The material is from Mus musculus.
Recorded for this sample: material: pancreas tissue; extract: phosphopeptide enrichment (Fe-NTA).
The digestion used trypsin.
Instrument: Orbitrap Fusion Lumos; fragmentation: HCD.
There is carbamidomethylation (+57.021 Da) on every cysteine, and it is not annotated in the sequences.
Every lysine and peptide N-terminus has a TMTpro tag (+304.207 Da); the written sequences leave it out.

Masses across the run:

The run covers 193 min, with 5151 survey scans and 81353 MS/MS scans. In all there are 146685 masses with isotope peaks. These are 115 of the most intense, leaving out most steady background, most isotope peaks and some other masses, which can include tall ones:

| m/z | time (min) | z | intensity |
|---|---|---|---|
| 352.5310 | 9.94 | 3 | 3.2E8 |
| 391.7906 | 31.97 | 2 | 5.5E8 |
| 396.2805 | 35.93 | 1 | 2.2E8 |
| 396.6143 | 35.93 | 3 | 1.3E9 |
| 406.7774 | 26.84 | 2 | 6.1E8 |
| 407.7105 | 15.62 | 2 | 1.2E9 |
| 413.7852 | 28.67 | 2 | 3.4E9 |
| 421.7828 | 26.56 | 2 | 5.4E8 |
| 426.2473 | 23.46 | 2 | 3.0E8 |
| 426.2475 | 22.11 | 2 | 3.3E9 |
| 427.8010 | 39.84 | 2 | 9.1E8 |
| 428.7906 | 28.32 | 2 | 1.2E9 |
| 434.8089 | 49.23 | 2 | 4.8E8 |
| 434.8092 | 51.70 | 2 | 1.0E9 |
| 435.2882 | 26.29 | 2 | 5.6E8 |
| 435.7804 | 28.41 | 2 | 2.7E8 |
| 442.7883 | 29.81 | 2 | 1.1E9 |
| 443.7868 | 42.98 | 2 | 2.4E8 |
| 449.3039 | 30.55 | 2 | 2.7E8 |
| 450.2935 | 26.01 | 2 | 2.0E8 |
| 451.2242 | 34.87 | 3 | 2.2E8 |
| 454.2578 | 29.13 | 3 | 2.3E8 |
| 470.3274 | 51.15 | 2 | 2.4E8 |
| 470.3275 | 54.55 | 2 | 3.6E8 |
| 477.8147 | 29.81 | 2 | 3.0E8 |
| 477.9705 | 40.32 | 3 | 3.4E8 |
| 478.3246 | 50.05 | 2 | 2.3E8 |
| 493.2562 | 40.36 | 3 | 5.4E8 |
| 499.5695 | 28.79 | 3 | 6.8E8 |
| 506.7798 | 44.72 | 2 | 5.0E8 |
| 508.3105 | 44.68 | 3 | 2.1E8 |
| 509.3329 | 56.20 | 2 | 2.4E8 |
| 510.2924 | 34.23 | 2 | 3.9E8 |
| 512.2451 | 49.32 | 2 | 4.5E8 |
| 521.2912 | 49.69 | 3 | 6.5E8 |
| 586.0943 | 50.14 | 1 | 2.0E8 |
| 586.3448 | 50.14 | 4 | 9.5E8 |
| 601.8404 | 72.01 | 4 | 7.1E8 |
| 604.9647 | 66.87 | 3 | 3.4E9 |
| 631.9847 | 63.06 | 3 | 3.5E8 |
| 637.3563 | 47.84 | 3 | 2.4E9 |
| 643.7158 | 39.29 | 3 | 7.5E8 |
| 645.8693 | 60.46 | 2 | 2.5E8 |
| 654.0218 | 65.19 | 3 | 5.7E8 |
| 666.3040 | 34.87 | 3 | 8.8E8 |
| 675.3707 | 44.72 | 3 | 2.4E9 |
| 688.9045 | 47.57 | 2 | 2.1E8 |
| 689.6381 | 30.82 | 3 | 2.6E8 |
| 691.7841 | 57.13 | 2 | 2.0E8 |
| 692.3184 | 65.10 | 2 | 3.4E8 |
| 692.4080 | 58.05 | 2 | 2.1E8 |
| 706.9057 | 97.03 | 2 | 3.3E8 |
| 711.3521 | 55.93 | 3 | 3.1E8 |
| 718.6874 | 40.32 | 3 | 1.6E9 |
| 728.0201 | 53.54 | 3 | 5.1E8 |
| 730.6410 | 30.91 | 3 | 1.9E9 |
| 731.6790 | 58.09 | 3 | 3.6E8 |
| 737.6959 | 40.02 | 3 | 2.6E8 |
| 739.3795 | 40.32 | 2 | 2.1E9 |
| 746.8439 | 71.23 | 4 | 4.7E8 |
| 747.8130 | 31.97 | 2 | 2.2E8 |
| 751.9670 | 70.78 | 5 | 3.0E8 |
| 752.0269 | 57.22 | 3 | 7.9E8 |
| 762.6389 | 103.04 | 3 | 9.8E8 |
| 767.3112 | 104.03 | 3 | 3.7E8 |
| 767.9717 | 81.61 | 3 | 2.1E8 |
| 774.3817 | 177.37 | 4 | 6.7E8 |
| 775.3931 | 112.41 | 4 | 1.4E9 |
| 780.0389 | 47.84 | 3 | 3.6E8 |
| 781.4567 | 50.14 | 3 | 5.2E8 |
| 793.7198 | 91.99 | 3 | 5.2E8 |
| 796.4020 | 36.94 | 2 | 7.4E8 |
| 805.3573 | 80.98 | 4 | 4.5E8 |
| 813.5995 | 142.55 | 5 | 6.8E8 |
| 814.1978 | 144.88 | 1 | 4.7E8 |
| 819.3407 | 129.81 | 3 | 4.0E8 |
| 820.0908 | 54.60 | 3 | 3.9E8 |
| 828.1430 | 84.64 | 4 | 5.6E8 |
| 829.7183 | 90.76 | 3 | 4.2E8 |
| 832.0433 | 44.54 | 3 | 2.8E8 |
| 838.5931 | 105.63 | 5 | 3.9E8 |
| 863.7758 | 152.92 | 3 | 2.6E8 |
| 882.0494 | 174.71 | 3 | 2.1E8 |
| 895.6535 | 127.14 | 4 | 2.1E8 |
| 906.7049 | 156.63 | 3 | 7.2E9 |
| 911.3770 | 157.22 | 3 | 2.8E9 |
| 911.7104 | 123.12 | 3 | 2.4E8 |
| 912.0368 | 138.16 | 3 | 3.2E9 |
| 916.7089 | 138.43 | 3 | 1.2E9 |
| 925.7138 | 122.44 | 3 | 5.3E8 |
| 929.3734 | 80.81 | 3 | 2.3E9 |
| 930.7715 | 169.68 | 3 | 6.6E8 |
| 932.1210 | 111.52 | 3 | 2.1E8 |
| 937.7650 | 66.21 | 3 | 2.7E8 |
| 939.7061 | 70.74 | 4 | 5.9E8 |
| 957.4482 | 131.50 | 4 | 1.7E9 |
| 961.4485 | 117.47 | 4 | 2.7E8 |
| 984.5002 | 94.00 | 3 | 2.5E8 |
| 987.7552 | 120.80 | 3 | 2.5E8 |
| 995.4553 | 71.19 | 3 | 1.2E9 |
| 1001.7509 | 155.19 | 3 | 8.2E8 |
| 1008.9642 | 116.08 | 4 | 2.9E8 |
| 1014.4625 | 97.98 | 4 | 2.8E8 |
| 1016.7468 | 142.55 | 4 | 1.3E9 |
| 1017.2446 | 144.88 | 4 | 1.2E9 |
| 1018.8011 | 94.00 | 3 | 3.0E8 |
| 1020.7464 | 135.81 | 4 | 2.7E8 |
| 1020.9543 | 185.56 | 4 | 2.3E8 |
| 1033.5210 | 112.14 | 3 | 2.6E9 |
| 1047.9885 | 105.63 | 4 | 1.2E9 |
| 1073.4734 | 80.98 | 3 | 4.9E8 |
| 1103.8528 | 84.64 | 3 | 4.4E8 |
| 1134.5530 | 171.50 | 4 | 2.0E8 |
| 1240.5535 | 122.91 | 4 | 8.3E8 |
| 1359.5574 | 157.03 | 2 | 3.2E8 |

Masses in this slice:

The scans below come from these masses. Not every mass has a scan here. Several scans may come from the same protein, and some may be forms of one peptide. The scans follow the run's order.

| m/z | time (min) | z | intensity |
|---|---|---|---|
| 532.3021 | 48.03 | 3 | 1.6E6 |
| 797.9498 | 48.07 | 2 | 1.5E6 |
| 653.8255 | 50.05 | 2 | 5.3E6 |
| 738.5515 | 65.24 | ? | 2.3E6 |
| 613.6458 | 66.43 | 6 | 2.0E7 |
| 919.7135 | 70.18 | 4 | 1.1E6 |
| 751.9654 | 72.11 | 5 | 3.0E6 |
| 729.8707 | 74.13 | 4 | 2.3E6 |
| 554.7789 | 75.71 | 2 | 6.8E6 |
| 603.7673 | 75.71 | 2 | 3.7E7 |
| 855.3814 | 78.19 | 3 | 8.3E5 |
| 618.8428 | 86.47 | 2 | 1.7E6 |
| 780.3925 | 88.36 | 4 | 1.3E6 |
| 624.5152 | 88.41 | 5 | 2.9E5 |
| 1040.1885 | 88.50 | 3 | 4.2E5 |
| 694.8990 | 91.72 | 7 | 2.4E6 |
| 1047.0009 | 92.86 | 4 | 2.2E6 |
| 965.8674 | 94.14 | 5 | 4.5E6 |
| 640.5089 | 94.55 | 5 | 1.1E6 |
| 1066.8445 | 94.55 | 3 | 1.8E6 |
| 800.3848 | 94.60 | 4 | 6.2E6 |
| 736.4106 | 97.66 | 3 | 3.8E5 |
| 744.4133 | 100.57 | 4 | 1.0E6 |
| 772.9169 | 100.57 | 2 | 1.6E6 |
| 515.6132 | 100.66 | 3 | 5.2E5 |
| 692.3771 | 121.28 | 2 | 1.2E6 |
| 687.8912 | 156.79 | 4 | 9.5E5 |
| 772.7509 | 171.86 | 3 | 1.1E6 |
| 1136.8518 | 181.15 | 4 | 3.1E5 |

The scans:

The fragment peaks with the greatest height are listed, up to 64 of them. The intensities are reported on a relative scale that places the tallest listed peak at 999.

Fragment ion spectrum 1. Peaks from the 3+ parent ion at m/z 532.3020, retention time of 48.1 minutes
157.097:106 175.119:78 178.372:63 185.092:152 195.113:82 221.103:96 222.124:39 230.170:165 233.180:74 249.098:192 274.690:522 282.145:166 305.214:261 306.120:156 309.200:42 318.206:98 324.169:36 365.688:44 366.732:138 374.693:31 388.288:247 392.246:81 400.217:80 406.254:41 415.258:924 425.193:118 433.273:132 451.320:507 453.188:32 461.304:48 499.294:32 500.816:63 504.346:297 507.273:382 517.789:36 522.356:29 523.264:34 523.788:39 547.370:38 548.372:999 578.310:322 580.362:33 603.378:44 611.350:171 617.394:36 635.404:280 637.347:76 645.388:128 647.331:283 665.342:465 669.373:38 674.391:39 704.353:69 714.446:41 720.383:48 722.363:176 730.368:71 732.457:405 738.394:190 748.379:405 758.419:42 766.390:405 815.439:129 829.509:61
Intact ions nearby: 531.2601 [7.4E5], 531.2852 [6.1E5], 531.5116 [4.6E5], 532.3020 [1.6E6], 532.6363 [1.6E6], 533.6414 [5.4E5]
Peptide: SDASTPPSPK [confident]
What each peak is:
| m/z | ion |
|---|---|
| 451.320 | y1 |
| 548.372 | y2 |
| 274.690 | y2++ |
| 635.404 | y3 |
| 318.206 | y3++ |
| 732.457 | y4 |
| 366.732 | y4++ |
| 829.509 | y5 |
| 415.258 | y5++ |
| 392.246 | b1 |
| 507.273 | b2 |
| 578.310 | b3 |
| 665.342 | b4 |
| 766.390 | b5 |
| 617.394 | y3-H2O |
| 309.200 | y3-H2O++ |
| 714.446 | y4-H2O |
| 406.254 | y5-H2O++ |
| 647.331 | b4-H2O |
| 748.379 | b5-H2O |
| 637.347 | a4 |
| 738.394 | a5 |
| 157.097 | int PS-CO |
| 185.092 | int PS |
| 195.113 | int PP |
| 282.145 | int PPS |
| 305.214 | cleaved tag |

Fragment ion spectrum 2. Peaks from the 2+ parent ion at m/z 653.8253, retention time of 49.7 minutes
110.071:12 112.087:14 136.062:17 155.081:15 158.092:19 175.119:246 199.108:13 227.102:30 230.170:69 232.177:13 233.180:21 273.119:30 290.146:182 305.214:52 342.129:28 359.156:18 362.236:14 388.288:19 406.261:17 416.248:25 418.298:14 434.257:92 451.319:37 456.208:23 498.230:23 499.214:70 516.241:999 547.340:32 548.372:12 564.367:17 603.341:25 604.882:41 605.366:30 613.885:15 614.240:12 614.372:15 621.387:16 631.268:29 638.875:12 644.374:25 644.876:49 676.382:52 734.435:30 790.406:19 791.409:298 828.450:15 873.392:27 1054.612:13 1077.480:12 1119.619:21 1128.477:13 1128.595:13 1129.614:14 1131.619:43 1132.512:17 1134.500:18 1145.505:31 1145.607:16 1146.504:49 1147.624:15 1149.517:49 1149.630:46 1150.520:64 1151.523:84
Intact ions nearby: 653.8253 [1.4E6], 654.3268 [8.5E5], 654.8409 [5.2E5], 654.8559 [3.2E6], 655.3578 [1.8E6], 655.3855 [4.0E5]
Peptide: EIEDPEDR [confident]
What each peak is:
| m/z | ion |
|---|---|
| 175.119 | y1 |
| 290.146 | y2 |
| 516.241 | y4 |
| 631.268 | y5 |
| 873.392 | y7 |
| 434.257 | b1 |
| 547.340 | b2 |
| 676.382 | b3 |
| 791.409 | b4 |
| 158.092 | y1-NH3 |
| 273.119 | y2-NH3 |
| 498.230 | y4-H2O |
| 499.214 | y4-NH3 |
| 614.240 | y5-NH3 |
| 406.261 | a1 |
| 199.108 | int PE-CO |
| 227.102 | int PE |
| 342.129 | int EDP |
| 112.087 | Imm-R-NH3 |
| 305.214 | cleaved tag |

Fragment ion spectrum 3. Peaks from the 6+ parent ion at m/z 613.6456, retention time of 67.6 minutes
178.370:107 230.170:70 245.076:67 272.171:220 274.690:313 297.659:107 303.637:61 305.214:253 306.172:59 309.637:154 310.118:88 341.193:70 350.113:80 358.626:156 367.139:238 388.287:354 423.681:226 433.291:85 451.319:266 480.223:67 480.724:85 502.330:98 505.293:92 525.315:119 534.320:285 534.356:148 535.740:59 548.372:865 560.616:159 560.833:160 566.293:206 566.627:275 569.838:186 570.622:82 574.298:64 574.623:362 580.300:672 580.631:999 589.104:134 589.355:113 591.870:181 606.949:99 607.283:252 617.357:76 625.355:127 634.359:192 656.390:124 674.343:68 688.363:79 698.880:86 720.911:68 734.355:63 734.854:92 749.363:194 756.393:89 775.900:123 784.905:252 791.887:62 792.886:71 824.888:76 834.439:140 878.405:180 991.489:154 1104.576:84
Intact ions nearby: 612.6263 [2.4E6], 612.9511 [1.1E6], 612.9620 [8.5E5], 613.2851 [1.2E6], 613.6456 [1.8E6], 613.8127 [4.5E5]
Peptide: QKSDAEEDGVTGS[Phospho]QDEEDSKPK at M+1 [possible]; alternatively QKSDAEEDGVT[Phospho]GSQDEEDSKPK at M+1 [unlikely]; alternatively QKS[Phospho]DAEEDGVTGSQDEEDSKPK at M+1 [unlikely]
Same sequence; the site is what is uncertain.
What each peak is under the best match:
| m/z | ion |
|---|---|
| 451.319 | y1 |
| 548.372 | y2 |
| 274.690 | y2++ |
| 534.356 | y4++ |
| 591.870 | y5++ |
| 656.390 | y6++ |
| 720.911 | y7++ |
| 433.291 | b2++ |
| 534.320 | b4++ |
| 569.838 | b5++ |
| 634.359 | b6++ |
| 698.880 | b7++ |
| 756.393 | b8++ |
| 784.905 | b9++ |
| 834.439 | b10++ |
| 525.315 | b4-H2O++ |
| 560.833 | b5-H2O++ |
| 625.355 | b6-H2O++ |
| 775.900 | b9-H2O++ |
| 305.214 | cleaved tag |

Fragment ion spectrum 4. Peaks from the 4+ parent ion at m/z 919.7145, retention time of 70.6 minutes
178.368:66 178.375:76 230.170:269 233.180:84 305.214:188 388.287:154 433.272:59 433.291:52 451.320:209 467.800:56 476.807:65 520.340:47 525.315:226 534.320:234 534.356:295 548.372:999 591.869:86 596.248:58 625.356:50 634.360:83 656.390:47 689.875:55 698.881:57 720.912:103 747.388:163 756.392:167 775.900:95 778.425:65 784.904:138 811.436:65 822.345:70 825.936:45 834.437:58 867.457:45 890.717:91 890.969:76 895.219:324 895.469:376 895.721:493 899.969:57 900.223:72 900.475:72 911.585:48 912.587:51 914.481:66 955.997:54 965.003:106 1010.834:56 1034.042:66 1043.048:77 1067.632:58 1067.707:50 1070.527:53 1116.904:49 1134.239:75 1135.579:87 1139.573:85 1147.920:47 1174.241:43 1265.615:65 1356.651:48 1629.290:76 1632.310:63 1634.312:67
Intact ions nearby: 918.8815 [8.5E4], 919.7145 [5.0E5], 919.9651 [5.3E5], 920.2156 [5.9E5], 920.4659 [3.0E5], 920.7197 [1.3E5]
Peptide: QKSDAEEDGVT[Phospho]GSQDEEDSKPK [likely]; alternatively QKSDAEEDGVTGS[Phospho]QDEEDSKPK [unlikely]
Same sequence; the site is what is uncertain.
What each peak is under the best match:
| m/z | ion |
|---|---|
| 451.320 | y1 |
| 548.372 | y2 |
| 1067.707 | y4 |
| 534.356 | y4++ |
| 591.869 | y5++ |
| 656.390 | y6++ |
| 720.912 | y7++ |
| 778.425 | y8++ |
| 914.481 | y11++ |
| 433.272 | b1 |
| 433.291 | b2++ |
| 476.807 | b3++ |
| 1067.632 | b4 |
| 534.320 | b4++ |
| 634.360 | b6++ |
| 698.881 | b7++ |
| 756.392 | b8++ |
| 784.904 | b9++ |
| 834.437 | b10++ |
| 955.997 | y12-H3PO4++ |
| 1034.042 | y14-H3PO4++ |
| 467.800 | b3-H2O++ |
| 525.315 | b4-H2O++ |
| 625.356 | b6-H2O++ |
| 689.875 | b7-H2O++ |
| 747.388 | b8-H2O++ |
| 775.900 | b9-H2O++ |
| 895.219 | prec-H3PO4++++ |
| 520.340 | int KS |
| 305.214 | cleaved tag |
| 895.469 | prec-H3PO4++++ isotope |
| 895.721 | prec-H3PO4++++ 2nd isotope |

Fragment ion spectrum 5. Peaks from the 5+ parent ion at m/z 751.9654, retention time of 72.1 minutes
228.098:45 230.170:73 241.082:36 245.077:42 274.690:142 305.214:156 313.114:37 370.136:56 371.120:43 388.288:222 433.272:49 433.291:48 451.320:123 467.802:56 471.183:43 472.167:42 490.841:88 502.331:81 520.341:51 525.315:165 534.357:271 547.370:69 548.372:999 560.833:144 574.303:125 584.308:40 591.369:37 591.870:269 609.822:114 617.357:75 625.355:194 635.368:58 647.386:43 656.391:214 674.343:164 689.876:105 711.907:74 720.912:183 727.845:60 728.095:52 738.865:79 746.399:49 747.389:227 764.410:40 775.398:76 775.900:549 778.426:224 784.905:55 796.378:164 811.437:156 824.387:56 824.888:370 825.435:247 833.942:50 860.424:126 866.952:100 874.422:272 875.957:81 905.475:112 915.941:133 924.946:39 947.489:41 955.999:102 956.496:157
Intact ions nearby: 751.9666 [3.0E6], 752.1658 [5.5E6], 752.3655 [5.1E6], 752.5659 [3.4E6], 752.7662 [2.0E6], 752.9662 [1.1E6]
Peptide: QKS[Phospho]DAEEDGVTGS[Phospho]QDEEDSKPK [probable]; alternatively QKS[Phospho]DAEEDGVT[Phospho]GSQDEEDSKPK [unlikely]
Same sequence; the site is what is uncertain.
What each peak is under the best match:
| m/z | ion |
|---|---|
| 451.320 | y1 |
| 548.372 | y2 |
| 274.690 | y2++ |
| 490.841 | y3++ |
| 534.357 | y4++ |
| 591.870 | y5++ |
| 656.391 | y6++ |
| 720.912 | y7++ |
| 778.426 | y8++ |
| 433.272 | b1 |
| 433.291 | b2++ |
| 574.303 | b4++ |
| 609.822 | b5++ |
| 674.343 | b6++ |
| 738.865 | b7++ |
| 796.378 | b8++ |
| 824.888 | b9++ |
| 874.422 | b10++ |
| 924.946 | b11++ |
| 647.386 | y6-H2O++ |
| 711.907 | y7-H2O++ |
| 833.942 | y9-NH3++ |
| 905.475 | y11-H3PO4++ |
| 955.999 | y12-H3PO4++ |
| 467.802 | b3-H3PO4++ |
| 525.315 | b4-H3PO4++ |
| 560.833 | b5-H3PO4++ |
| 625.355 | b6-H3PO4++ |
| 689.876 | b7-H3PO4++ |
| 747.389 | b8-H3PO4++ |
| 775.900 | b9-H3PO4++ |
| 825.435 | b10-H3PO4++ |
| 875.957 | b11-H3PO4++ |
| 915.941 | b11-H2O++ |
| 245.077 | int ED |
| 502.331 | int SK-H2O |
| 520.341 | int SK |
| 617.357 | int DSK-H2O |
| 635.368 | int DSK |
| 764.410 | int EDSK |
| 305.214 | cleaved tag |
| 956.496 | y12-H3PO4++ isotope |

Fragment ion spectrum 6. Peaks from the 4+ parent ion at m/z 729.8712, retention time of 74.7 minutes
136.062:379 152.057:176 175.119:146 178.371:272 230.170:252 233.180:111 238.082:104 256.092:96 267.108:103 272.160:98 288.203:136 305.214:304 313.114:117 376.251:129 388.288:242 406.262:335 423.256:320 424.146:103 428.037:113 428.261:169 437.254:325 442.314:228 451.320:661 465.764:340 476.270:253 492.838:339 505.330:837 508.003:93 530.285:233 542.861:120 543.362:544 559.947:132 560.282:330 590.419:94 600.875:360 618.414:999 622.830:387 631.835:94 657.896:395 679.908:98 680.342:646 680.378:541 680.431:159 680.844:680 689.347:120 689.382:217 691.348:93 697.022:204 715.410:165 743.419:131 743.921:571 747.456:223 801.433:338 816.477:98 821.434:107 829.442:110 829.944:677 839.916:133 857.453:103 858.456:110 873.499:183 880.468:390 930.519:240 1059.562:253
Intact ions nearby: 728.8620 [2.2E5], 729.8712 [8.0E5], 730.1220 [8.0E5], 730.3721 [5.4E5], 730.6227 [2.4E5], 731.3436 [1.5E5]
Peptide: TVLES[Phospho]GGETGDGDNDTTKK [confident]
What each peak is:
| m/z | ion |
|---|---|
| 451.320 | y1 |
| 442.314 | y2++ |
| 492.838 | y3++ |
| 543.362 | y4++ |
| 600.875 | y5++ |
| 657.896 | y6++ |
| 715.410 | y7++ |
| 743.921 | y8++ |
| 801.433 | y9++ |
| 829.944 | y10++ |
| 880.468 | y11++ |
| 406.262 | b1 |
| 505.330 | b2 |
| 618.414 | b3 |
| 747.456 | b4 |
| 821.434 | y10-NH3++ |
| 816.477 | b5-H3PO4 |
| 873.499 | b6-H3PO4 |
| 930.519 | b7-H3PO4 |
| 1059.562 | b8-H3PO4 |
| 590.419 | a3 |
| 305.214 | cleaved tag |

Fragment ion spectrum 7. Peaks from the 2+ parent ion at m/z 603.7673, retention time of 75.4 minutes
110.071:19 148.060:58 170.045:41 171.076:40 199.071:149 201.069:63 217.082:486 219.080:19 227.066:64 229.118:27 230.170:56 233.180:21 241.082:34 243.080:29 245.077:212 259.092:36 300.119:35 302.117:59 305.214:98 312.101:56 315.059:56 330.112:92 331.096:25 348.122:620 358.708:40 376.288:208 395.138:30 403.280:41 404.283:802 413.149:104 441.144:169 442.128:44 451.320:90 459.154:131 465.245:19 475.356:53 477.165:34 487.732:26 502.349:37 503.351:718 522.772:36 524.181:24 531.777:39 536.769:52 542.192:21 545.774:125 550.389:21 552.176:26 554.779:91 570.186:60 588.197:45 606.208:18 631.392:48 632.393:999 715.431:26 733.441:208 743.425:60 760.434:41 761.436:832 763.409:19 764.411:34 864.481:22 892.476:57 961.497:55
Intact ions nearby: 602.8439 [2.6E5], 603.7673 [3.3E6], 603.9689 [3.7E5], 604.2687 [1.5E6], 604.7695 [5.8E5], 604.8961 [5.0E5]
Peptide: VVEEMS[Phospho]E [confident]
What each peak is:
| m/z | ion |
|---|---|
| 148.060 | y1 |
| 315.059 | y2 |
| 404.283 | b1 |
| 503.351 | b2 |
| 632.393 | b3 |
| 761.436 | b4 |
| 892.476 | b5 |
| 217.082 | y2-H3PO4 |
| 348.122 | y3-H3PO4 |
| 477.165 | y4-H3PO4 |
| 606.208 | y5-H3PO4 |
| 743.425 | b4-H2O |
| 961.497 | b6-H3PO4 |
| 376.288 | a1 |
| 475.356 | a2 |
| 733.441 | a4 |
| 864.481 | a5 |
| 554.779 | prec-H3PO4++ |
| 229.118 | int VE |
| 241.082 | int EE-H2O |
| 259.092 | int EE |
| 305.214 | cleaved tag |

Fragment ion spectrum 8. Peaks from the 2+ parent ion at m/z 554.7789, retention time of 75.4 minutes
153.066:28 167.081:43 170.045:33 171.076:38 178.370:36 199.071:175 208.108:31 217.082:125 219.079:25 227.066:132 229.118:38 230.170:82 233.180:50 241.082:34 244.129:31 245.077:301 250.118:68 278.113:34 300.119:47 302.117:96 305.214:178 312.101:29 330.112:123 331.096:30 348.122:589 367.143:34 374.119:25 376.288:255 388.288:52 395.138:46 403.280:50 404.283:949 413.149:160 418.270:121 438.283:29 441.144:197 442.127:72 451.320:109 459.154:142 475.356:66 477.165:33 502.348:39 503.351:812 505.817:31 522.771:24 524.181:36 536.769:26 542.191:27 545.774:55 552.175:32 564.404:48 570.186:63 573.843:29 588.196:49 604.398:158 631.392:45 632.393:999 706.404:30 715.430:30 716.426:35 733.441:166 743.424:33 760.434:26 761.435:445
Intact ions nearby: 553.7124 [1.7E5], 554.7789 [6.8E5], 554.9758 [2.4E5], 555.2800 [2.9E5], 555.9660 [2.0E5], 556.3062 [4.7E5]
Compared with scan 7, the neutral mass is about 97.98 Da lighter. The peaks in common include scan 7's b1, b2, b3 and b4. Shifted by that mass: that scan's y2 to 217.082.
Peptide: VVEEMS[Dehydrated]E [likely]; alternatively VVEEMSE[Dehydrated] [unlikely]
Same sequence; the site is what is uncertain.
What each peak is under the best match:
| m/z | ion |
|---|---|
| 217.082 | y2 |
| 348.122 | y3 |
| 477.165 | y4 |
| 404.283 | b1 |
| 503.351 | b2 |
| 632.393 | b3 |
| 761.435 | b4 |
| 199.071 | y2-H2O |
| 330.112 | y3-H2O |
| 459.154 | y4-H2O |
| 588.196 | y5-H2O |
| 743.424 | b4-H2O |
| 376.288 | a1 |
| 475.356 | a2 |
| 604.398 | a3 |
| 733.441 | a4 |
| 545.774 | prec-H2O++ |
| 229.118 | int VE |
| 305.214 | cleaved tag |

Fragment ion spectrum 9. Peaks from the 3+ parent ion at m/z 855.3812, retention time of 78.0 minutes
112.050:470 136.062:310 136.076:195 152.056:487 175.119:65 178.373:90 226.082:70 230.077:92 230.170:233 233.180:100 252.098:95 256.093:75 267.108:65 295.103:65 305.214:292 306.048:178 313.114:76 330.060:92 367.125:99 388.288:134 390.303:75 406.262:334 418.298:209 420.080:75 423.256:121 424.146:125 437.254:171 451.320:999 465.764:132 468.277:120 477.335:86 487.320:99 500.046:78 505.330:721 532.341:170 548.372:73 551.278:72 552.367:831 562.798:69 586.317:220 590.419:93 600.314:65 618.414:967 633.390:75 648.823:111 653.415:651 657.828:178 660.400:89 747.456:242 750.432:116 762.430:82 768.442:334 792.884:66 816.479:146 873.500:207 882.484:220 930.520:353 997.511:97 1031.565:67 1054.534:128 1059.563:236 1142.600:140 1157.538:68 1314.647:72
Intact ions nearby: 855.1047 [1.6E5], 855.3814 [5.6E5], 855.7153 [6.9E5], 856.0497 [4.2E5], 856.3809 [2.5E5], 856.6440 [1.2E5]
Against scan 6, this peptide measures about 352.33 Da lighter. The peaks in common include scan 6's b1, b2, b3, b4 and y1.
Peptide: TVLES[Phospho]GGET[Phospho]GDGDNDTTK [confident]
What each peak is:
| m/z | ion |
|---|---|
| 451.320 | y1 |
| 552.367 | y2 |
| 653.415 | y3 |
| 768.442 | y4 |
| 882.484 | y5 |
| 997.511 | y6 |
| 1054.534 | y7 |
| 406.262 | b1 |
| 505.330 | b2 |
| 618.414 | b3 |
| 747.456 | b4 |
| 1157.538 | b8 |
| 750.432 | y4-H2O |
| 487.320 | b2-H2O |
| 816.479 | b5-H3PO4 |
| 873.500 | b6-H3PO4 |
| 930.520 | b7-H3PO4 |
| 1059.563 | b8-H3PO4 |
| 477.335 | a2 |
| 590.419 | a3 |
| 230.077 | int DN |
| 305.214 | cleaved tag |

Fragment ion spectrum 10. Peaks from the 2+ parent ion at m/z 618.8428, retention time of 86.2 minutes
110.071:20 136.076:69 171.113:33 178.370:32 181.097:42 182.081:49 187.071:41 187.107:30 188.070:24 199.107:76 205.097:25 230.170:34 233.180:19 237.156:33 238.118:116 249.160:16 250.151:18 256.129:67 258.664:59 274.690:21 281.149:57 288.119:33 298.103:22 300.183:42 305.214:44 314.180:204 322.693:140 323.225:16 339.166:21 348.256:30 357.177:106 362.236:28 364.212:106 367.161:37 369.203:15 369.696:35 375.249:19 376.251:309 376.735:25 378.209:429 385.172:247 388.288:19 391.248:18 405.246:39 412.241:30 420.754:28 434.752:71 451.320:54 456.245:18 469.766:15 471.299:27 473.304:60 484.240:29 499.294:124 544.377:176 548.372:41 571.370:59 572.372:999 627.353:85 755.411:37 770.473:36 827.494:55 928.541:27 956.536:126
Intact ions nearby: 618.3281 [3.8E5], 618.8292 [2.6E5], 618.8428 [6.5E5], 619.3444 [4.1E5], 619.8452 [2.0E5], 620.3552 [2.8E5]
Peptide: APVPTGEVY [confident]
What each peak is:
| m/z | ion |
|---|---|
| 182.081 | y1 |
| 281.149 | y2 |
| 376.251 | b1 |
| 473.304 | b2 |
| 572.372 | b3 |
| 770.473 | b5 |
| 827.494 | b6 |
| 956.536 | b7 |
| 348.256 | a1 |
| 544.377 | a3 |
| 928.541 | a7 |
| 238.118 | int PTG-H2O |
| 256.129 | int PTG |
| 288.119 | int TGE |
| 385.172 | int PTGE |
| 484.240 | int PTGEV |
| 136.076 | Imm-Y |
| 305.214 | cleaved tag |

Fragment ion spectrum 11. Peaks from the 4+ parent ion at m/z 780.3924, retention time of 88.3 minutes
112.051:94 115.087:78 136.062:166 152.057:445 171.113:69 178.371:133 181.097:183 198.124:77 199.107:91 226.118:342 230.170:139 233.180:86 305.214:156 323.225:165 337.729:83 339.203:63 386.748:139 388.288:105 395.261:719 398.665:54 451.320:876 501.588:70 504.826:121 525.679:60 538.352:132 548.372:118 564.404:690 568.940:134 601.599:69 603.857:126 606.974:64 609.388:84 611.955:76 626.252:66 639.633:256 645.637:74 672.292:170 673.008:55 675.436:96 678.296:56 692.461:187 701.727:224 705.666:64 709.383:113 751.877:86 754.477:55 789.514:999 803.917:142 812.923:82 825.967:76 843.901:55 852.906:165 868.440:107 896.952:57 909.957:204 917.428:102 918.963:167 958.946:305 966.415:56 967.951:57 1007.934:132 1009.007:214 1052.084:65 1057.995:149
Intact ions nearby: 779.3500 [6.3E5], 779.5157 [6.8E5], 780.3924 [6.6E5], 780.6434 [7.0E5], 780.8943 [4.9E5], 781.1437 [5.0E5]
Peptide: KRDS[Phospho]ES[Phospho]ESDETPTVPQLK [probable]; alternatively KRDS[Phospho]ESES[Phospho]DETPTVPQLK [unlikely]
Same sequence; the site is what is uncertain.
What each peak is under the best match:
| m/z | ion |
|---|---|
| 451.320 | y1 |
| 564.404 | y2 |
| 692.461 | y3 |
| 789.514 | y4 |
| 395.261 | y4++ |
| 504.826 | b3++ |
| 601.599 | b9+++ |
| 966.415 | b10++ |
| 678.296 | b11+++ |
| 675.436 | y3-NH3 |
| 386.748 | y4-NH3++ |
| 603.857 | b5-H3PO4++ |
| 751.877 | b7-H3PO4++ |
| 852.906 | b9-H3PO4++ |
| 917.428 | b10-H3PO4++ |
| 967.951 | b11-H3PO4++ |
| 1007.934 | b11-H2O++ |
| 171.113 | int TP-CO |
| 181.097 | int TP-H2O |
| 198.124 | int PQ-CO |
| 199.107 | int TP |
| 226.118 | int PQ |
| 339.203 | int PQL |
| 305.214 | cleaved tag |

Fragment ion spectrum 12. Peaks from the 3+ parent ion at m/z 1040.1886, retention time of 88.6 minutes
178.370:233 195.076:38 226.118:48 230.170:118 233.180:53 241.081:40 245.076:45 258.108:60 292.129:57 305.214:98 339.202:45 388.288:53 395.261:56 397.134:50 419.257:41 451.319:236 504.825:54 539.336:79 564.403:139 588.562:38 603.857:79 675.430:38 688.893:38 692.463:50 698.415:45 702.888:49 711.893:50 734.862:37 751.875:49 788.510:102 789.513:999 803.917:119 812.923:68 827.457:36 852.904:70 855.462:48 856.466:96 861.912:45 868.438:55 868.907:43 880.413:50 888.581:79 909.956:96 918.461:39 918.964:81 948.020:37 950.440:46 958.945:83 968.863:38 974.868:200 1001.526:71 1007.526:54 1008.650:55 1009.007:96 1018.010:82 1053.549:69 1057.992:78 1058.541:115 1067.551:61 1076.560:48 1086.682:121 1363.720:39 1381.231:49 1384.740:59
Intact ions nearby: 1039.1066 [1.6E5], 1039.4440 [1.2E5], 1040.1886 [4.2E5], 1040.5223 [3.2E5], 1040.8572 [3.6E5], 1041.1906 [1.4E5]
Same neutral mass as scan 11, in a different charge state and at about the same time. A modification may sit on another residue here, which would move the fragments between the two sites. Recurring here: scan 11's b3++, y1, y2, y3, y4 and y4++.
Peptide: KRDS[Phospho]ESESDET[Phospho]PTVPQLK [probable]
What each peak is:
| m/z | ion |
|---|---|
| 451.319 | y1 |
| 564.403 | y2 |
| 692.463 | y3 |
| 789.513 | y4 |
| 395.261 | y4++ |
| 888.581 | y5 |
| 1086.682 | y7 |
| 1008.650 | b3 |
| 504.825 | b3++ |
| 861.912 | b9++ |
| 675.430 | y3-NH3 |
| 539.336 | b4-H3PO4++ |
| 603.857 | b5-H3PO4++ |
| 711.893 | b7-H3PO4++ |
| 751.875 | b7-H2O++ |
| 812.923 | b9-H3PO4++ |
| 852.904 | b9-H2O++ |
| 1007.526 | prec-H3PO4+++ |
| 226.118 | int PQ |
| 245.076 | int DE |
| 339.202 | int PQL |
| 305.214 | cleaved tag |

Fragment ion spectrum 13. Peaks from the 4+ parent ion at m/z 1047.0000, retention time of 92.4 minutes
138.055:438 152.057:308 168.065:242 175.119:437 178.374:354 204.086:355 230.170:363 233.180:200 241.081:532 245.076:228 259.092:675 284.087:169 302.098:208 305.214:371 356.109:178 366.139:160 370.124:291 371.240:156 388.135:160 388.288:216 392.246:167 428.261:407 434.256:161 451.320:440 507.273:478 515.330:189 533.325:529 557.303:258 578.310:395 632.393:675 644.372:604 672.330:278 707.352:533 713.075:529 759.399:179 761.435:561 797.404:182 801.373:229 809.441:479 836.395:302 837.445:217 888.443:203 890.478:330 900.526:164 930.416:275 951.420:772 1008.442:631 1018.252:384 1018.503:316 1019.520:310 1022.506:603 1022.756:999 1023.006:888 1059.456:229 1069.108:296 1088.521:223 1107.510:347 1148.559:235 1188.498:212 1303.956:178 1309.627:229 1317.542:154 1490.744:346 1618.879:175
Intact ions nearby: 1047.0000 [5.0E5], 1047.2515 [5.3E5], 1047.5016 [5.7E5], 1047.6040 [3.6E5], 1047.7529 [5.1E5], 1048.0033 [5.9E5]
Peptide: SDAEEDGVTGS[Phospho]QDEEDSKPKAEEDEILNR [likely]; alternatively SDAEEDGVT[Phospho]GSQDEEDSKPKAEEDEILNR [unlikely]
Same sequence; the site is what is uncertain.
What each peak is under the best match:
| m/z | ion |
|---|---|
| 175.119 | y1 |
| 515.330 | y4 |
| 644.372 | y5 |
| 759.399 | y6 |
| 888.443 | y7 |
| 1088.521 | y9 |
| 809.441 | y11++ |
| 1069.108 | y13++ |
| 713.075 | y13+++ |
| 837.445 | y16+++ |
| 392.246 | b1 |
| 507.273 | b2 |
| 578.310 | b3 |
| 707.352 | b4 |
| 836.395 | b5 |
| 951.420 | b6 |
| 1008.442 | b7 |
| 1107.510 | b8 |
| 1490.744 | y21-H3PO4++ |
| 1022.506 | prec-H3PO4++++ |
| 284.087 | int EDG-H2O |
| 302.098 | int EDG |
| 305.214 | cleaved tag |
| 1022.756 | prec-H3PO4++++ isotope |
| 1023.006 | prec-H3PO4++++ 2nd isotope |

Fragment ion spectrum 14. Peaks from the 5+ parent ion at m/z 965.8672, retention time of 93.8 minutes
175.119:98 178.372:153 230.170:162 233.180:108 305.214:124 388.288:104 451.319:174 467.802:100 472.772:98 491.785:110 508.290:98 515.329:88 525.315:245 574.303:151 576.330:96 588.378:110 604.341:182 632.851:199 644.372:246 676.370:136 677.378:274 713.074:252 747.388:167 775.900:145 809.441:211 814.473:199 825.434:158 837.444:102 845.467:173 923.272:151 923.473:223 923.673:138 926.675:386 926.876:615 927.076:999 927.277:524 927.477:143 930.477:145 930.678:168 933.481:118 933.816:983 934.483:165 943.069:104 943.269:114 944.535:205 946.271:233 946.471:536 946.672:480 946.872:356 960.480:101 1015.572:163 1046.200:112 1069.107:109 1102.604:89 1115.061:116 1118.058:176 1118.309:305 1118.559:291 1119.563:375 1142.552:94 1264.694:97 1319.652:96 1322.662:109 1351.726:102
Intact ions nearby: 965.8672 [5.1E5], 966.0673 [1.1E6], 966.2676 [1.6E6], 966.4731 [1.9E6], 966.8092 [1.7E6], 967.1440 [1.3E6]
Relative to scan 5, the neutral mass is about 1069.51 Da heavier. Shared peaks include scan 5's b4++. Shifted by that mass, divided by the ion's charge: scan 5's y2++ to 809.441 (y11++ here), y4++ to 1069.107 (y13++ here).
Peptide: QKS[Phospho]DAEEDGVTGS[Phospho]QDEEDSKPKAEEDEILNR [possible]; alternatively QKS[Phospho]DAEEDGVT[Phospho]GSQDEEDSKPKAEEDEILNR [unlikely]; alternatively QKS[Phospho]DAEEDGVTGSQDEEDS[Phospho]KPKAEEDEILNR [unlikely]
Same sequence; the site is what is uncertain.
What each peak is under the best match:
| m/z | ion |
|---|---|
| 175.119 | y1 |
| 515.329 | y4 |
| 644.372 | y5 |
| 809.441 | y11++ |
| 1069.107 | y13++ |
| 713.074 | y13+++ |
| 837.444 | y16+++ |
| 574.303 | b4++ |
| 467.802 | b3-H3PO4++ |
| 525.315 | b4-H3PO4++ |
| 747.388 | b8-H3PO4++ |
| 775.900 | b9-H3PO4++ |
| 825.434 | b10-H3PO4++ |
| 946.271 | prec-H3PO4^5 |
| 305.214 | cleaved tag |
| 946.471 | prec-H3PO4^5 isotope |
| 946.672 | prec-H3PO4^5 2nd isotope |
| 946.872 | prec-H3PO4^5 3rd isotope |

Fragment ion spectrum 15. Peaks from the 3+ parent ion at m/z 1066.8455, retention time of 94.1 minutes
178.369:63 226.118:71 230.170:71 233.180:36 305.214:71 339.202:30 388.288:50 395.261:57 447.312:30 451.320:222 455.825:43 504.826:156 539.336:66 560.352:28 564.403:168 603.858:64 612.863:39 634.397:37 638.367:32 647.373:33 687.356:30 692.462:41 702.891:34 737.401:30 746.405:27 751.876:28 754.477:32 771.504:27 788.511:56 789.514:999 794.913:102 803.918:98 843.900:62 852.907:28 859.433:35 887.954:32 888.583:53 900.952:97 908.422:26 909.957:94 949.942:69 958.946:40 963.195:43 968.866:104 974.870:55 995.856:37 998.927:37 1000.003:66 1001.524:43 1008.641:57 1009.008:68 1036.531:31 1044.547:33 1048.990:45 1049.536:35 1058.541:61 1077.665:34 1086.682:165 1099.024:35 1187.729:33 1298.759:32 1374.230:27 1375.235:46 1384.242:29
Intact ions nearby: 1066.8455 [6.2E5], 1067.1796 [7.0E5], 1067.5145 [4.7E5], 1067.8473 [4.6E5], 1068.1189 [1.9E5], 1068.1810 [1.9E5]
Relative to scan 12, the neutral mass is about 79.97 Da heavier. Recurring here: that scan's b3++, y1, y2, y3, y4, y4++, y5 and y7.
Peptide: KRDS[Phospho]ES[Phospho]ESDET[Phospho]PTVPQLK [likely]; alternatively KRDS[Phospho]ES[Phospho]ES[Phospho]DETPTVPQLK [unlikely]; alternatively KRDS[Phospho]ESES[Phospho]DET[Phospho]PTVPQLK [unlikely]
Same sequence; the site is what is uncertain.
What each peak is under the best match:
| m/z | ion |
|---|---|
| 451.320 | y1 |
| 564.403 | y2 |
| 692.462 | y3 |
| 789.514 | y4 |
| 395.261 | y4++ |
| 888.583 | y5 |
| 1086.682 | y7 |
| 447.312 | b2++ |
| 1008.641 | b3 |
| 504.826 | b3++ |
| 771.504 | y4-H2O |
| 1298.759 | y9-H3PO4 |
| 1077.665 | b4-H3PO4 |
| 539.336 | b4-H3PO4++ |
| 603.858 | b5-H3PO4++ |
| 687.356 | b6-H3PO4++ |
| 751.876 | b7-H3PO4++ |
| 852.907 | b9-H3PO4++ |
| 226.118 | int PQ |
| 339.202 | int PQL |
| 305.214 | cleaved tag |

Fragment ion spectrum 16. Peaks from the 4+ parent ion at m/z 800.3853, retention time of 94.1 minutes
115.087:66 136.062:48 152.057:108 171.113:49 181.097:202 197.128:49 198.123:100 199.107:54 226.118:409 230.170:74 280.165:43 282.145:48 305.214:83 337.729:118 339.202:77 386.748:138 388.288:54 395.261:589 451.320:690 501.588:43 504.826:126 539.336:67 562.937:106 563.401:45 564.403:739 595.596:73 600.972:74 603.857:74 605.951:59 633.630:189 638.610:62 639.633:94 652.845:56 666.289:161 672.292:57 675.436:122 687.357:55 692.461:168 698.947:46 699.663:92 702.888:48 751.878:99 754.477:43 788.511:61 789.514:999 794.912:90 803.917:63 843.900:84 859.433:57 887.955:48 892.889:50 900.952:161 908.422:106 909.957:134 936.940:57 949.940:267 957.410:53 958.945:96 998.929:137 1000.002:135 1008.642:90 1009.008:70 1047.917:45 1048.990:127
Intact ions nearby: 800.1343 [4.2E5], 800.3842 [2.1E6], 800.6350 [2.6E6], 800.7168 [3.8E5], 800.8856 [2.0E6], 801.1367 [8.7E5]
Relative to scan 12, the neutral mass is about 79.97 Da heavier. Shared peaks include scan 12's b3, b3++, y1, y2, y3, y4 and y4++.
Peptide: KRDS[Phospho]ES[Phospho]ES[Phospho]DETPTVPQLK [confident]
What each peak is:
| m/z | ion |
|---|---|
| 451.320 | y1 |
| 564.403 | y2 |
| 692.461 | y3 |
| 789.514 | y4 |
| 395.261 | y4++ |
| 1008.642 | b3 |
| 504.826 | b3++ |
| 652.845 | b5++ |
| 675.436 | y3-NH3 |
| 386.748 | y4-NH3++ |
| 539.336 | b4-H3PO4++ |
| 603.857 | b5-H3PO4++ |
| 687.357 | b6-H3PO4++ |
| 751.878 | b7-H3PO4++ |
| 892.889 | b9-H3PO4++ |
| 957.410 | b10-H3PO4++ |
| 1047.917 | b11-H2O++ |
| 171.113 | int TP-CO |
| 181.097 | int TP-H2O |
| 197.128 | int VP |
| 198.123 | int PQ-CO |
| 199.107 | int TP |
| 226.118 | int PQ |
| 339.202 | int PQL |
| 305.214 | cleaved tag |

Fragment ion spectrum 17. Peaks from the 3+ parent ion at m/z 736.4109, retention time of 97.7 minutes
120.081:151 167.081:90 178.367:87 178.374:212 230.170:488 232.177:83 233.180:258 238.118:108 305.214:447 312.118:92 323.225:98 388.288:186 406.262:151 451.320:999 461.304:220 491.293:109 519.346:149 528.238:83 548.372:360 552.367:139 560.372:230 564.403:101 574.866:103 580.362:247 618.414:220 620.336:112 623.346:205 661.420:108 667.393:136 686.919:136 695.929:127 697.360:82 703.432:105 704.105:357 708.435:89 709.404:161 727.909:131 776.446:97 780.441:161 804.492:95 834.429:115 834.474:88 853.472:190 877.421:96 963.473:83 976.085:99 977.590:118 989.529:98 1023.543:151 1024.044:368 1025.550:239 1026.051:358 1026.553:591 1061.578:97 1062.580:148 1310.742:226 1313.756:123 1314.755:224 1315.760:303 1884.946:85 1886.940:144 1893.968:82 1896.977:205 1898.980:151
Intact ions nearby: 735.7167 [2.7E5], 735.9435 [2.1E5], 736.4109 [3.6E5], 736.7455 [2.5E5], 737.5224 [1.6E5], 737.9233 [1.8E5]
Peptide: WEVDEMKETK [probable]
What each peak is:
| m/z | ion |
|---|---|
| 451.320 | y1 |
| 552.367 | y2 |
| 491.293 | b1 |
| 620.336 | b2 |
| 834.429 | b4 |
| 963.473 | b5 |
| 305.214 | cleaved tag |

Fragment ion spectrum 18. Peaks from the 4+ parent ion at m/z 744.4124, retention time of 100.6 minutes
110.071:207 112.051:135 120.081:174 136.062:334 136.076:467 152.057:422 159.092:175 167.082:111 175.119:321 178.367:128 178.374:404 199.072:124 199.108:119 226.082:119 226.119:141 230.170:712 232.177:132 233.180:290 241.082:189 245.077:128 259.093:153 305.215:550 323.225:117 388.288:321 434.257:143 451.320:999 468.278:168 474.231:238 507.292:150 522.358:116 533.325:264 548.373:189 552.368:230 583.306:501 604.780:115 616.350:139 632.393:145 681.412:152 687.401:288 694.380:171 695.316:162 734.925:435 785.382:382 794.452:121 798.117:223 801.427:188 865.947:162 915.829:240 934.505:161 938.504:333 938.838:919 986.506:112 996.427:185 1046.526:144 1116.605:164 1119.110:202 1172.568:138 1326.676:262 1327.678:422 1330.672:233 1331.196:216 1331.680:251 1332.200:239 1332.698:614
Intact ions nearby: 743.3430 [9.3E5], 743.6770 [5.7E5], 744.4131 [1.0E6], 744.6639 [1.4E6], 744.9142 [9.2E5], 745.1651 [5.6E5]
Peptide: YDGKWEVDEMKETK [confident]
What each peak is:
| m/z | ion |
|---|---|
| 451.320 | y1 |
| 552.368 | y2 |
| 681.412 | y3 |
| 687.401 | y6++ |
| 794.452 | y8++ |
| 798.117 | y12+++ |
| 468.278 | b1 |
| 583.306 | b2 |
| 694.380 | b6++ |
| 801.427 | b8++ |
| 865.947 | b9++ |
| 136.076 | Imm-Y |
| 159.092 | Imm-W |
| 305.215 | cleaved tag |

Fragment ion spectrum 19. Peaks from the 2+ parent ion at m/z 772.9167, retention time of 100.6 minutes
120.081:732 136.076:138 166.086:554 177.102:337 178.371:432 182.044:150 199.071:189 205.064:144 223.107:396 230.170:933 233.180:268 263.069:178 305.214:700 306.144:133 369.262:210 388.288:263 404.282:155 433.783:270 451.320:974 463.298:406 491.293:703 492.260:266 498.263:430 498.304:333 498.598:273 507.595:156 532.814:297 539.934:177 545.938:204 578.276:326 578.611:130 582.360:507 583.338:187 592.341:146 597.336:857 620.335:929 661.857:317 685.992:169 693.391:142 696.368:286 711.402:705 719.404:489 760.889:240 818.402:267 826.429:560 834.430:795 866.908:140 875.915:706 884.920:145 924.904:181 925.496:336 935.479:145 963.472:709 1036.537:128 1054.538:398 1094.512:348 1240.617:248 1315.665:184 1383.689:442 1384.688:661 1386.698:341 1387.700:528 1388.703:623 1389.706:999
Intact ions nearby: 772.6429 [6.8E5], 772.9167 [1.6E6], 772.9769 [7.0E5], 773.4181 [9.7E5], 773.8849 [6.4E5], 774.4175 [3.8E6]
Compared with scan 17, this peptide measures about 662.39 Da lighter. Recurring here: that scan's b1, b2, b4, b5 and y1.
Peptide: WEVDEMK [confident]
What each peak is:
| m/z | ion |
|---|---|
| 451.320 | y1 |
| 582.360 | y2 |
| 711.402 | y3 |
| 826.429 | y4 |
| 925.496 | y5 |
| 1054.538 | y6 |
| 491.293 | b1 |
| 620.335 | b2 |
| 719.404 | b3 |
| 834.430 | b4 |
| 963.472 | b5 |
| 1094.512 | b6 |
| 693.391 | y3-H2O |
| 1036.537 | y6-H2O |
| 463.298 | a1 |
| 592.341 | a2 |
| 935.479 | a5 |
| 305.214 | cleaved tag |

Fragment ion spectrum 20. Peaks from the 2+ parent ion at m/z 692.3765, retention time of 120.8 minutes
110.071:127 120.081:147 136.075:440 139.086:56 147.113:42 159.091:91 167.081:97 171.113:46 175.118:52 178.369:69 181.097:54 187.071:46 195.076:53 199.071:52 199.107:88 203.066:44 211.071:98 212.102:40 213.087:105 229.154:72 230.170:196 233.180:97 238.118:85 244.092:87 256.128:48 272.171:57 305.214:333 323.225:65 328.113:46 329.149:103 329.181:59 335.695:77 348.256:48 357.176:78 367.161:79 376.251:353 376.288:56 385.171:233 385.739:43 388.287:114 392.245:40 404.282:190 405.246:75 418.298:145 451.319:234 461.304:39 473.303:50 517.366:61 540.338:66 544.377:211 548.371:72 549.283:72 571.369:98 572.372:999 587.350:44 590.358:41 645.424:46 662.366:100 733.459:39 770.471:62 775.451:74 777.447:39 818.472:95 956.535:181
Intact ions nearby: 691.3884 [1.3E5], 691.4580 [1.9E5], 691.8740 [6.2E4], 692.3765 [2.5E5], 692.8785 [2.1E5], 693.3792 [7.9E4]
Against scan 10, this peptide measures about 147.07 Da heavier. Recurring here: scan 10's b1, b2, b3, b5 and b7. Shifted by that mass: that scan's y1 to 329.149 (y2 here).
Peptide: APVPTGEVYF [confident]
What each peak is:
| m/z | ion |
|---|---|
| 329.149 | y2 |
| 376.251 | b1 |
| 473.303 | b2 |
| 572.372 | b3 |
| 770.471 | b5 |
| 956.535 | b7 |
| 348.256 | a1 |
| 544.377 | a3 |
| 238.118 | int PTG-H2O |
| 256.128 | int PTG |
| 385.171 | int PTGE |
| 120.081 | Imm-F |
| 136.075 | Imm-Y |
| 305.214 | cleaved tag |

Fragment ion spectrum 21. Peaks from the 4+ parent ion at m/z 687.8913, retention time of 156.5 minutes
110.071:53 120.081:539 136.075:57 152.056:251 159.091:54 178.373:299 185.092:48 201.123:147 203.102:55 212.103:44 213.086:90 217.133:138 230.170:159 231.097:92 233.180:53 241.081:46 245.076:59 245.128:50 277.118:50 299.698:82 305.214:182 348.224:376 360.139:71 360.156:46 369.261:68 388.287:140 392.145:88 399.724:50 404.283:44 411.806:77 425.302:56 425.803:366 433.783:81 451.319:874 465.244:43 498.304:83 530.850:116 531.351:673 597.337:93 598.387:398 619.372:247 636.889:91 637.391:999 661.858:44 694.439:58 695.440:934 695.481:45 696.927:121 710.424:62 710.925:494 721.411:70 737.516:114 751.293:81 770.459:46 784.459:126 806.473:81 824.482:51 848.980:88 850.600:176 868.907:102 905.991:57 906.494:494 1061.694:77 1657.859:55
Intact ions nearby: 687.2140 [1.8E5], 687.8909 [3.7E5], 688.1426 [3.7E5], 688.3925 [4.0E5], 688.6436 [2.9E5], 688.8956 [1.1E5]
Peptide: KIPNPDFFEDLEPFK [confident]
What each peak is:
| m/z | ion |
|---|---|
| 451.319 | y1 |
| 598.387 | y2 |
| 299.698 | y2++ |
| 695.440 | y3 |
| 348.224 | y3++ |
| 824.482 | y4 |
| 737.516 | b1 |
| 369.261 | b1++ |
| 850.600 | b2 |
| 425.803 | b2++ |
| 1061.694 | b4 |
| 531.351 | b4++ |
| 637.391 | b6++ |
| 710.925 | b7++ |
| 784.459 | b8++ |
| 848.980 | b9++ |
| 906.494 | b10++ |
| 806.473 | y4-H2O |
| 185.092 | int PD-CO |
| 212.103 | int PN |
| 213.086 | int PD |
| 217.133 | int PF-CO |
| 245.076 | int ED |
| 245.128 | int PF |
| 277.118 | int FE |
| 360.156 | int PDF |
| 392.145 | int FED |
| 751.293 | int PDFFED |
| 120.081 | Imm-F |
| 305.214 | cleaved tag |

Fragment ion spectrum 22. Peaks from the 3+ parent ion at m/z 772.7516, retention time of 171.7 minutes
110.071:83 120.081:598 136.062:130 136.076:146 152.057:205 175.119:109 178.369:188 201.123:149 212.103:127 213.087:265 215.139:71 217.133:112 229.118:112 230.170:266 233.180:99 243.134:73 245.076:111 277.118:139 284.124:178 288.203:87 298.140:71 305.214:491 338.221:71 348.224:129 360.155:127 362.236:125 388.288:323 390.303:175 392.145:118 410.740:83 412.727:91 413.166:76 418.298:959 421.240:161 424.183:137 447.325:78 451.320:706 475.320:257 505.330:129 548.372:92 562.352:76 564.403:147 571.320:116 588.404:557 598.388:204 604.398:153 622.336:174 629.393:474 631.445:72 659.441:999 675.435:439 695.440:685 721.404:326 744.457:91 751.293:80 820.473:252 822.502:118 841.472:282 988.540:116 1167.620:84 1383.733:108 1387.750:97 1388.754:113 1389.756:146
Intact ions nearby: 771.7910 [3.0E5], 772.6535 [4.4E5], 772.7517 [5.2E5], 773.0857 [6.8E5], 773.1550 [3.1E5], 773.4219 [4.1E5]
Relative to scan 21, the neutral mass is about 432.30 Da lighter. Shared peaks include scan 21's y1, y2, y3 and y3++. Moved by the same mass: that scan's b2 to 418.298 (b1 here), b4 to 629.393 (b3 here).
Peptide: IPNPDFFEDLEPFK [confident]
What each peak is:
| m/z | ion |
|---|---|
| 451.320 | y1 |
| 598.388 | y2 |
| 695.440 | y3 |
| 348.224 | y3++ |
| 418.298 | b1 |
| 629.393 | b3 |
| 841.472 | b5 |
| 988.540 | b6 |
| 390.303 | a1 |
| 360.155 | int PDF |
| 392.145 | int FED |
| 424.183 | int FFE |
| 751.293 | int PDFFED |
| 120.081 | Imm-F |
| 305.214 | cleaved tag |

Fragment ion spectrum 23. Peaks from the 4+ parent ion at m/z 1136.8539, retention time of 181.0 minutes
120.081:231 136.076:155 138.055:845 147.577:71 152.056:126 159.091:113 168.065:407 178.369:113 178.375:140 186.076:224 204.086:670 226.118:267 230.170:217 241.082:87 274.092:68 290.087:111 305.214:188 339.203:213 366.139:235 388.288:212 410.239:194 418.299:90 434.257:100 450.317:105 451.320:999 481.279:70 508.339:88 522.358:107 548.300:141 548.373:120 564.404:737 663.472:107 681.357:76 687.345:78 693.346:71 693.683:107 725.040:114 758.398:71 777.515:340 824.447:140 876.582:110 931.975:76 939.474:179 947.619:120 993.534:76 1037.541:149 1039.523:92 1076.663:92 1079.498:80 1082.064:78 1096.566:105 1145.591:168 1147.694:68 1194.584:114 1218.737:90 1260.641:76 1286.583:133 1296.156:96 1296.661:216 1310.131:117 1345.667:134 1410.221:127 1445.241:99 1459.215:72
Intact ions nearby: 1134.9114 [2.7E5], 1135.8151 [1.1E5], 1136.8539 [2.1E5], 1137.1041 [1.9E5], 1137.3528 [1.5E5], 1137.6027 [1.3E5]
Peptide: QDYIDYS[Phospho]DSGKNTLVTEAVQAPQLAAEAVNVIK at M+1 [likely]; alternatively QDYIDYSDS[Phospho]GKNTLVTEAVQAPQLAAEAVNVIK at M+1 [unlikely]
Same sequence; the site is what is uncertain.
What each peak is under the best match:
| m/z | ion |
|---|---|
| 451.320 | y1 |
| 564.404 | y2 |
| 663.472 | y3 |
| 777.515 | y4 |
| 876.582 | y5 |
| 947.619 | y6 |
| 1076.663 | y7 |
| 1147.694 | y8 |
| 1218.737 | y9 |
| 548.300 | b2 |
| 824.447 | b4 |
| 939.474 | b5 |
| 1194.584 | b15++ |
| 693.346 | b3-H2O |
| 1286.583 | b8-H3PO4 |
| 931.975 | b11-H3PO4++ |
| 1039.523 | b13-H3PO4++ |
| 1079.498 | b13-H2O++ |
| 1145.591 | b15-H3PO4++ |
| 1260.641 | b17-H3PO4++ |
| 1296.156 | b18-H3PO4++ |
| 1445.241 | b21-H3PO4++ |
| 339.203 | int PQL |
| 410.239 | int APQL |
| 481.279 | int PQLAA |
| 136.076 | Imm-Y |
| 305.214 | cleaved tag |
| 1296.661 | b18-H3PO4++ isotope |

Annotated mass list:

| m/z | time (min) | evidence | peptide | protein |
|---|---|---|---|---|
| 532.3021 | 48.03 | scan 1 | SDASTPPSPK | Canx |
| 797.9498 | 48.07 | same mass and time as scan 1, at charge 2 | SDASTPPSPK | Canx |
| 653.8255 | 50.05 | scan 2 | EIEDPEDR | Canx |
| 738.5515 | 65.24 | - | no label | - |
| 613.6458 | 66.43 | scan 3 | QKSDAEEDGVTGS[Phospho]QDEEDSKPK at M+1 (site uncertain) | Canx |
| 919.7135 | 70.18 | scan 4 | QKSDAEEDGVT[Phospho]GSQDEEDSKPK (site uncertain) | Canx |
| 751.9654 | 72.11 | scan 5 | QKS[Phospho]DAEEDGVTGS[Phospho]QDEEDSKPK (site uncertain) | Canx |
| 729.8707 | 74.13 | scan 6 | TVLES[Phospho]GGETGDGDNDTTKK | Dkc1 |
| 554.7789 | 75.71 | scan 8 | VVEEMS[Dehydrated]E (site uncertain) | Dkc1 |
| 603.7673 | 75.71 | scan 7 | VVEEMS[Phospho]E | Dkc1 |
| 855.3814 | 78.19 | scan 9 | TVLES[Phospho]GGET[Phospho]GDGDNDTTK | Dkc1 |
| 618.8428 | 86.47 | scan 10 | APVPTGEVY | Canx |
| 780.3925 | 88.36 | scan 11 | KRDS[Phospho]ES[Phospho]ESDETPTVPQLK (site uncertain) | Dkc1 |
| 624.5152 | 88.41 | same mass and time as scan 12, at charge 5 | KRDS[Phospho]ESESDET[Phospho]PTVPQLK | Dkc1 |
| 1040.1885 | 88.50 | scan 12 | KRDS[Phospho]ESESDET[Phospho]PTVPQLK | Dkc1 |
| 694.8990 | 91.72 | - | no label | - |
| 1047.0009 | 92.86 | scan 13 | SDAEEDGVTGS[Phospho]QDEEDSKPKAEEDEILNR (site uncertain) | Canx |
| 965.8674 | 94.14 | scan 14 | QKS[Phospho]DAEEDGVTGS[Phospho]QDEEDSKPKAEEDEILNR (site uncertain) | Canx |
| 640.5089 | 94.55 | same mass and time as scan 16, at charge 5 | KRDS[Phospho]ES[Phospho]ES[Phospho]DETPTVPQLK | Dkc1 |
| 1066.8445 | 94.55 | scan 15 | KRDS[Phospho]ES[Phospho]ESDET[Phospho]PTVPQLK (site uncertain) | Dkc1 |
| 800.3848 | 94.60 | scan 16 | KRDS[Phospho]ES[Phospho]ES[Phospho]DETPTVPQLK | Dkc1 |
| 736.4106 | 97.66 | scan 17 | WEVDEMKETK | Canx |
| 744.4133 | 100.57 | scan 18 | YDGKWEVDEMKETK | Canx |
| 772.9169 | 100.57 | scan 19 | WEVDEMK | Canx |
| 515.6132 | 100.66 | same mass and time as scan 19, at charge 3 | WEVDEMK | Canx |
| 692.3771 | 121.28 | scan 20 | APVPTGEVYF | Canx |
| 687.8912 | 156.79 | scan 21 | KIPNPDFFEDLEPFK | Canx |
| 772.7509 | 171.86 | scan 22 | IPNPDFFEDLEPFK | Canx |
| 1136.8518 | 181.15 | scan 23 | QDYIDYS[Phospho]DSGKNTLVTEAVQAPQLAAEAVNVIK at M+1 (site uncertain) | Dkc1 |

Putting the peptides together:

- Scans 1, 2, 3, 4, 5, 10, 13, 14, 17, 18, 19, 20, 21 and 22: 12 peptides of Calnexin (Canx, P35564). These scans cover residues 49-58, 63-72, 101-114, 276-283, 402-416 and 551-581 of its 591 residues.
- Scans 6, 7, 8, 9, 11, 12, 15, 16 and 23: 5 peptides of H/ACA ribonucleoprotein complex subunit DKC1 (Dkc1, Q9ESX5). These scans cover residues 414-446, 448-465, 477-495 and 503-509 of its 509 residues.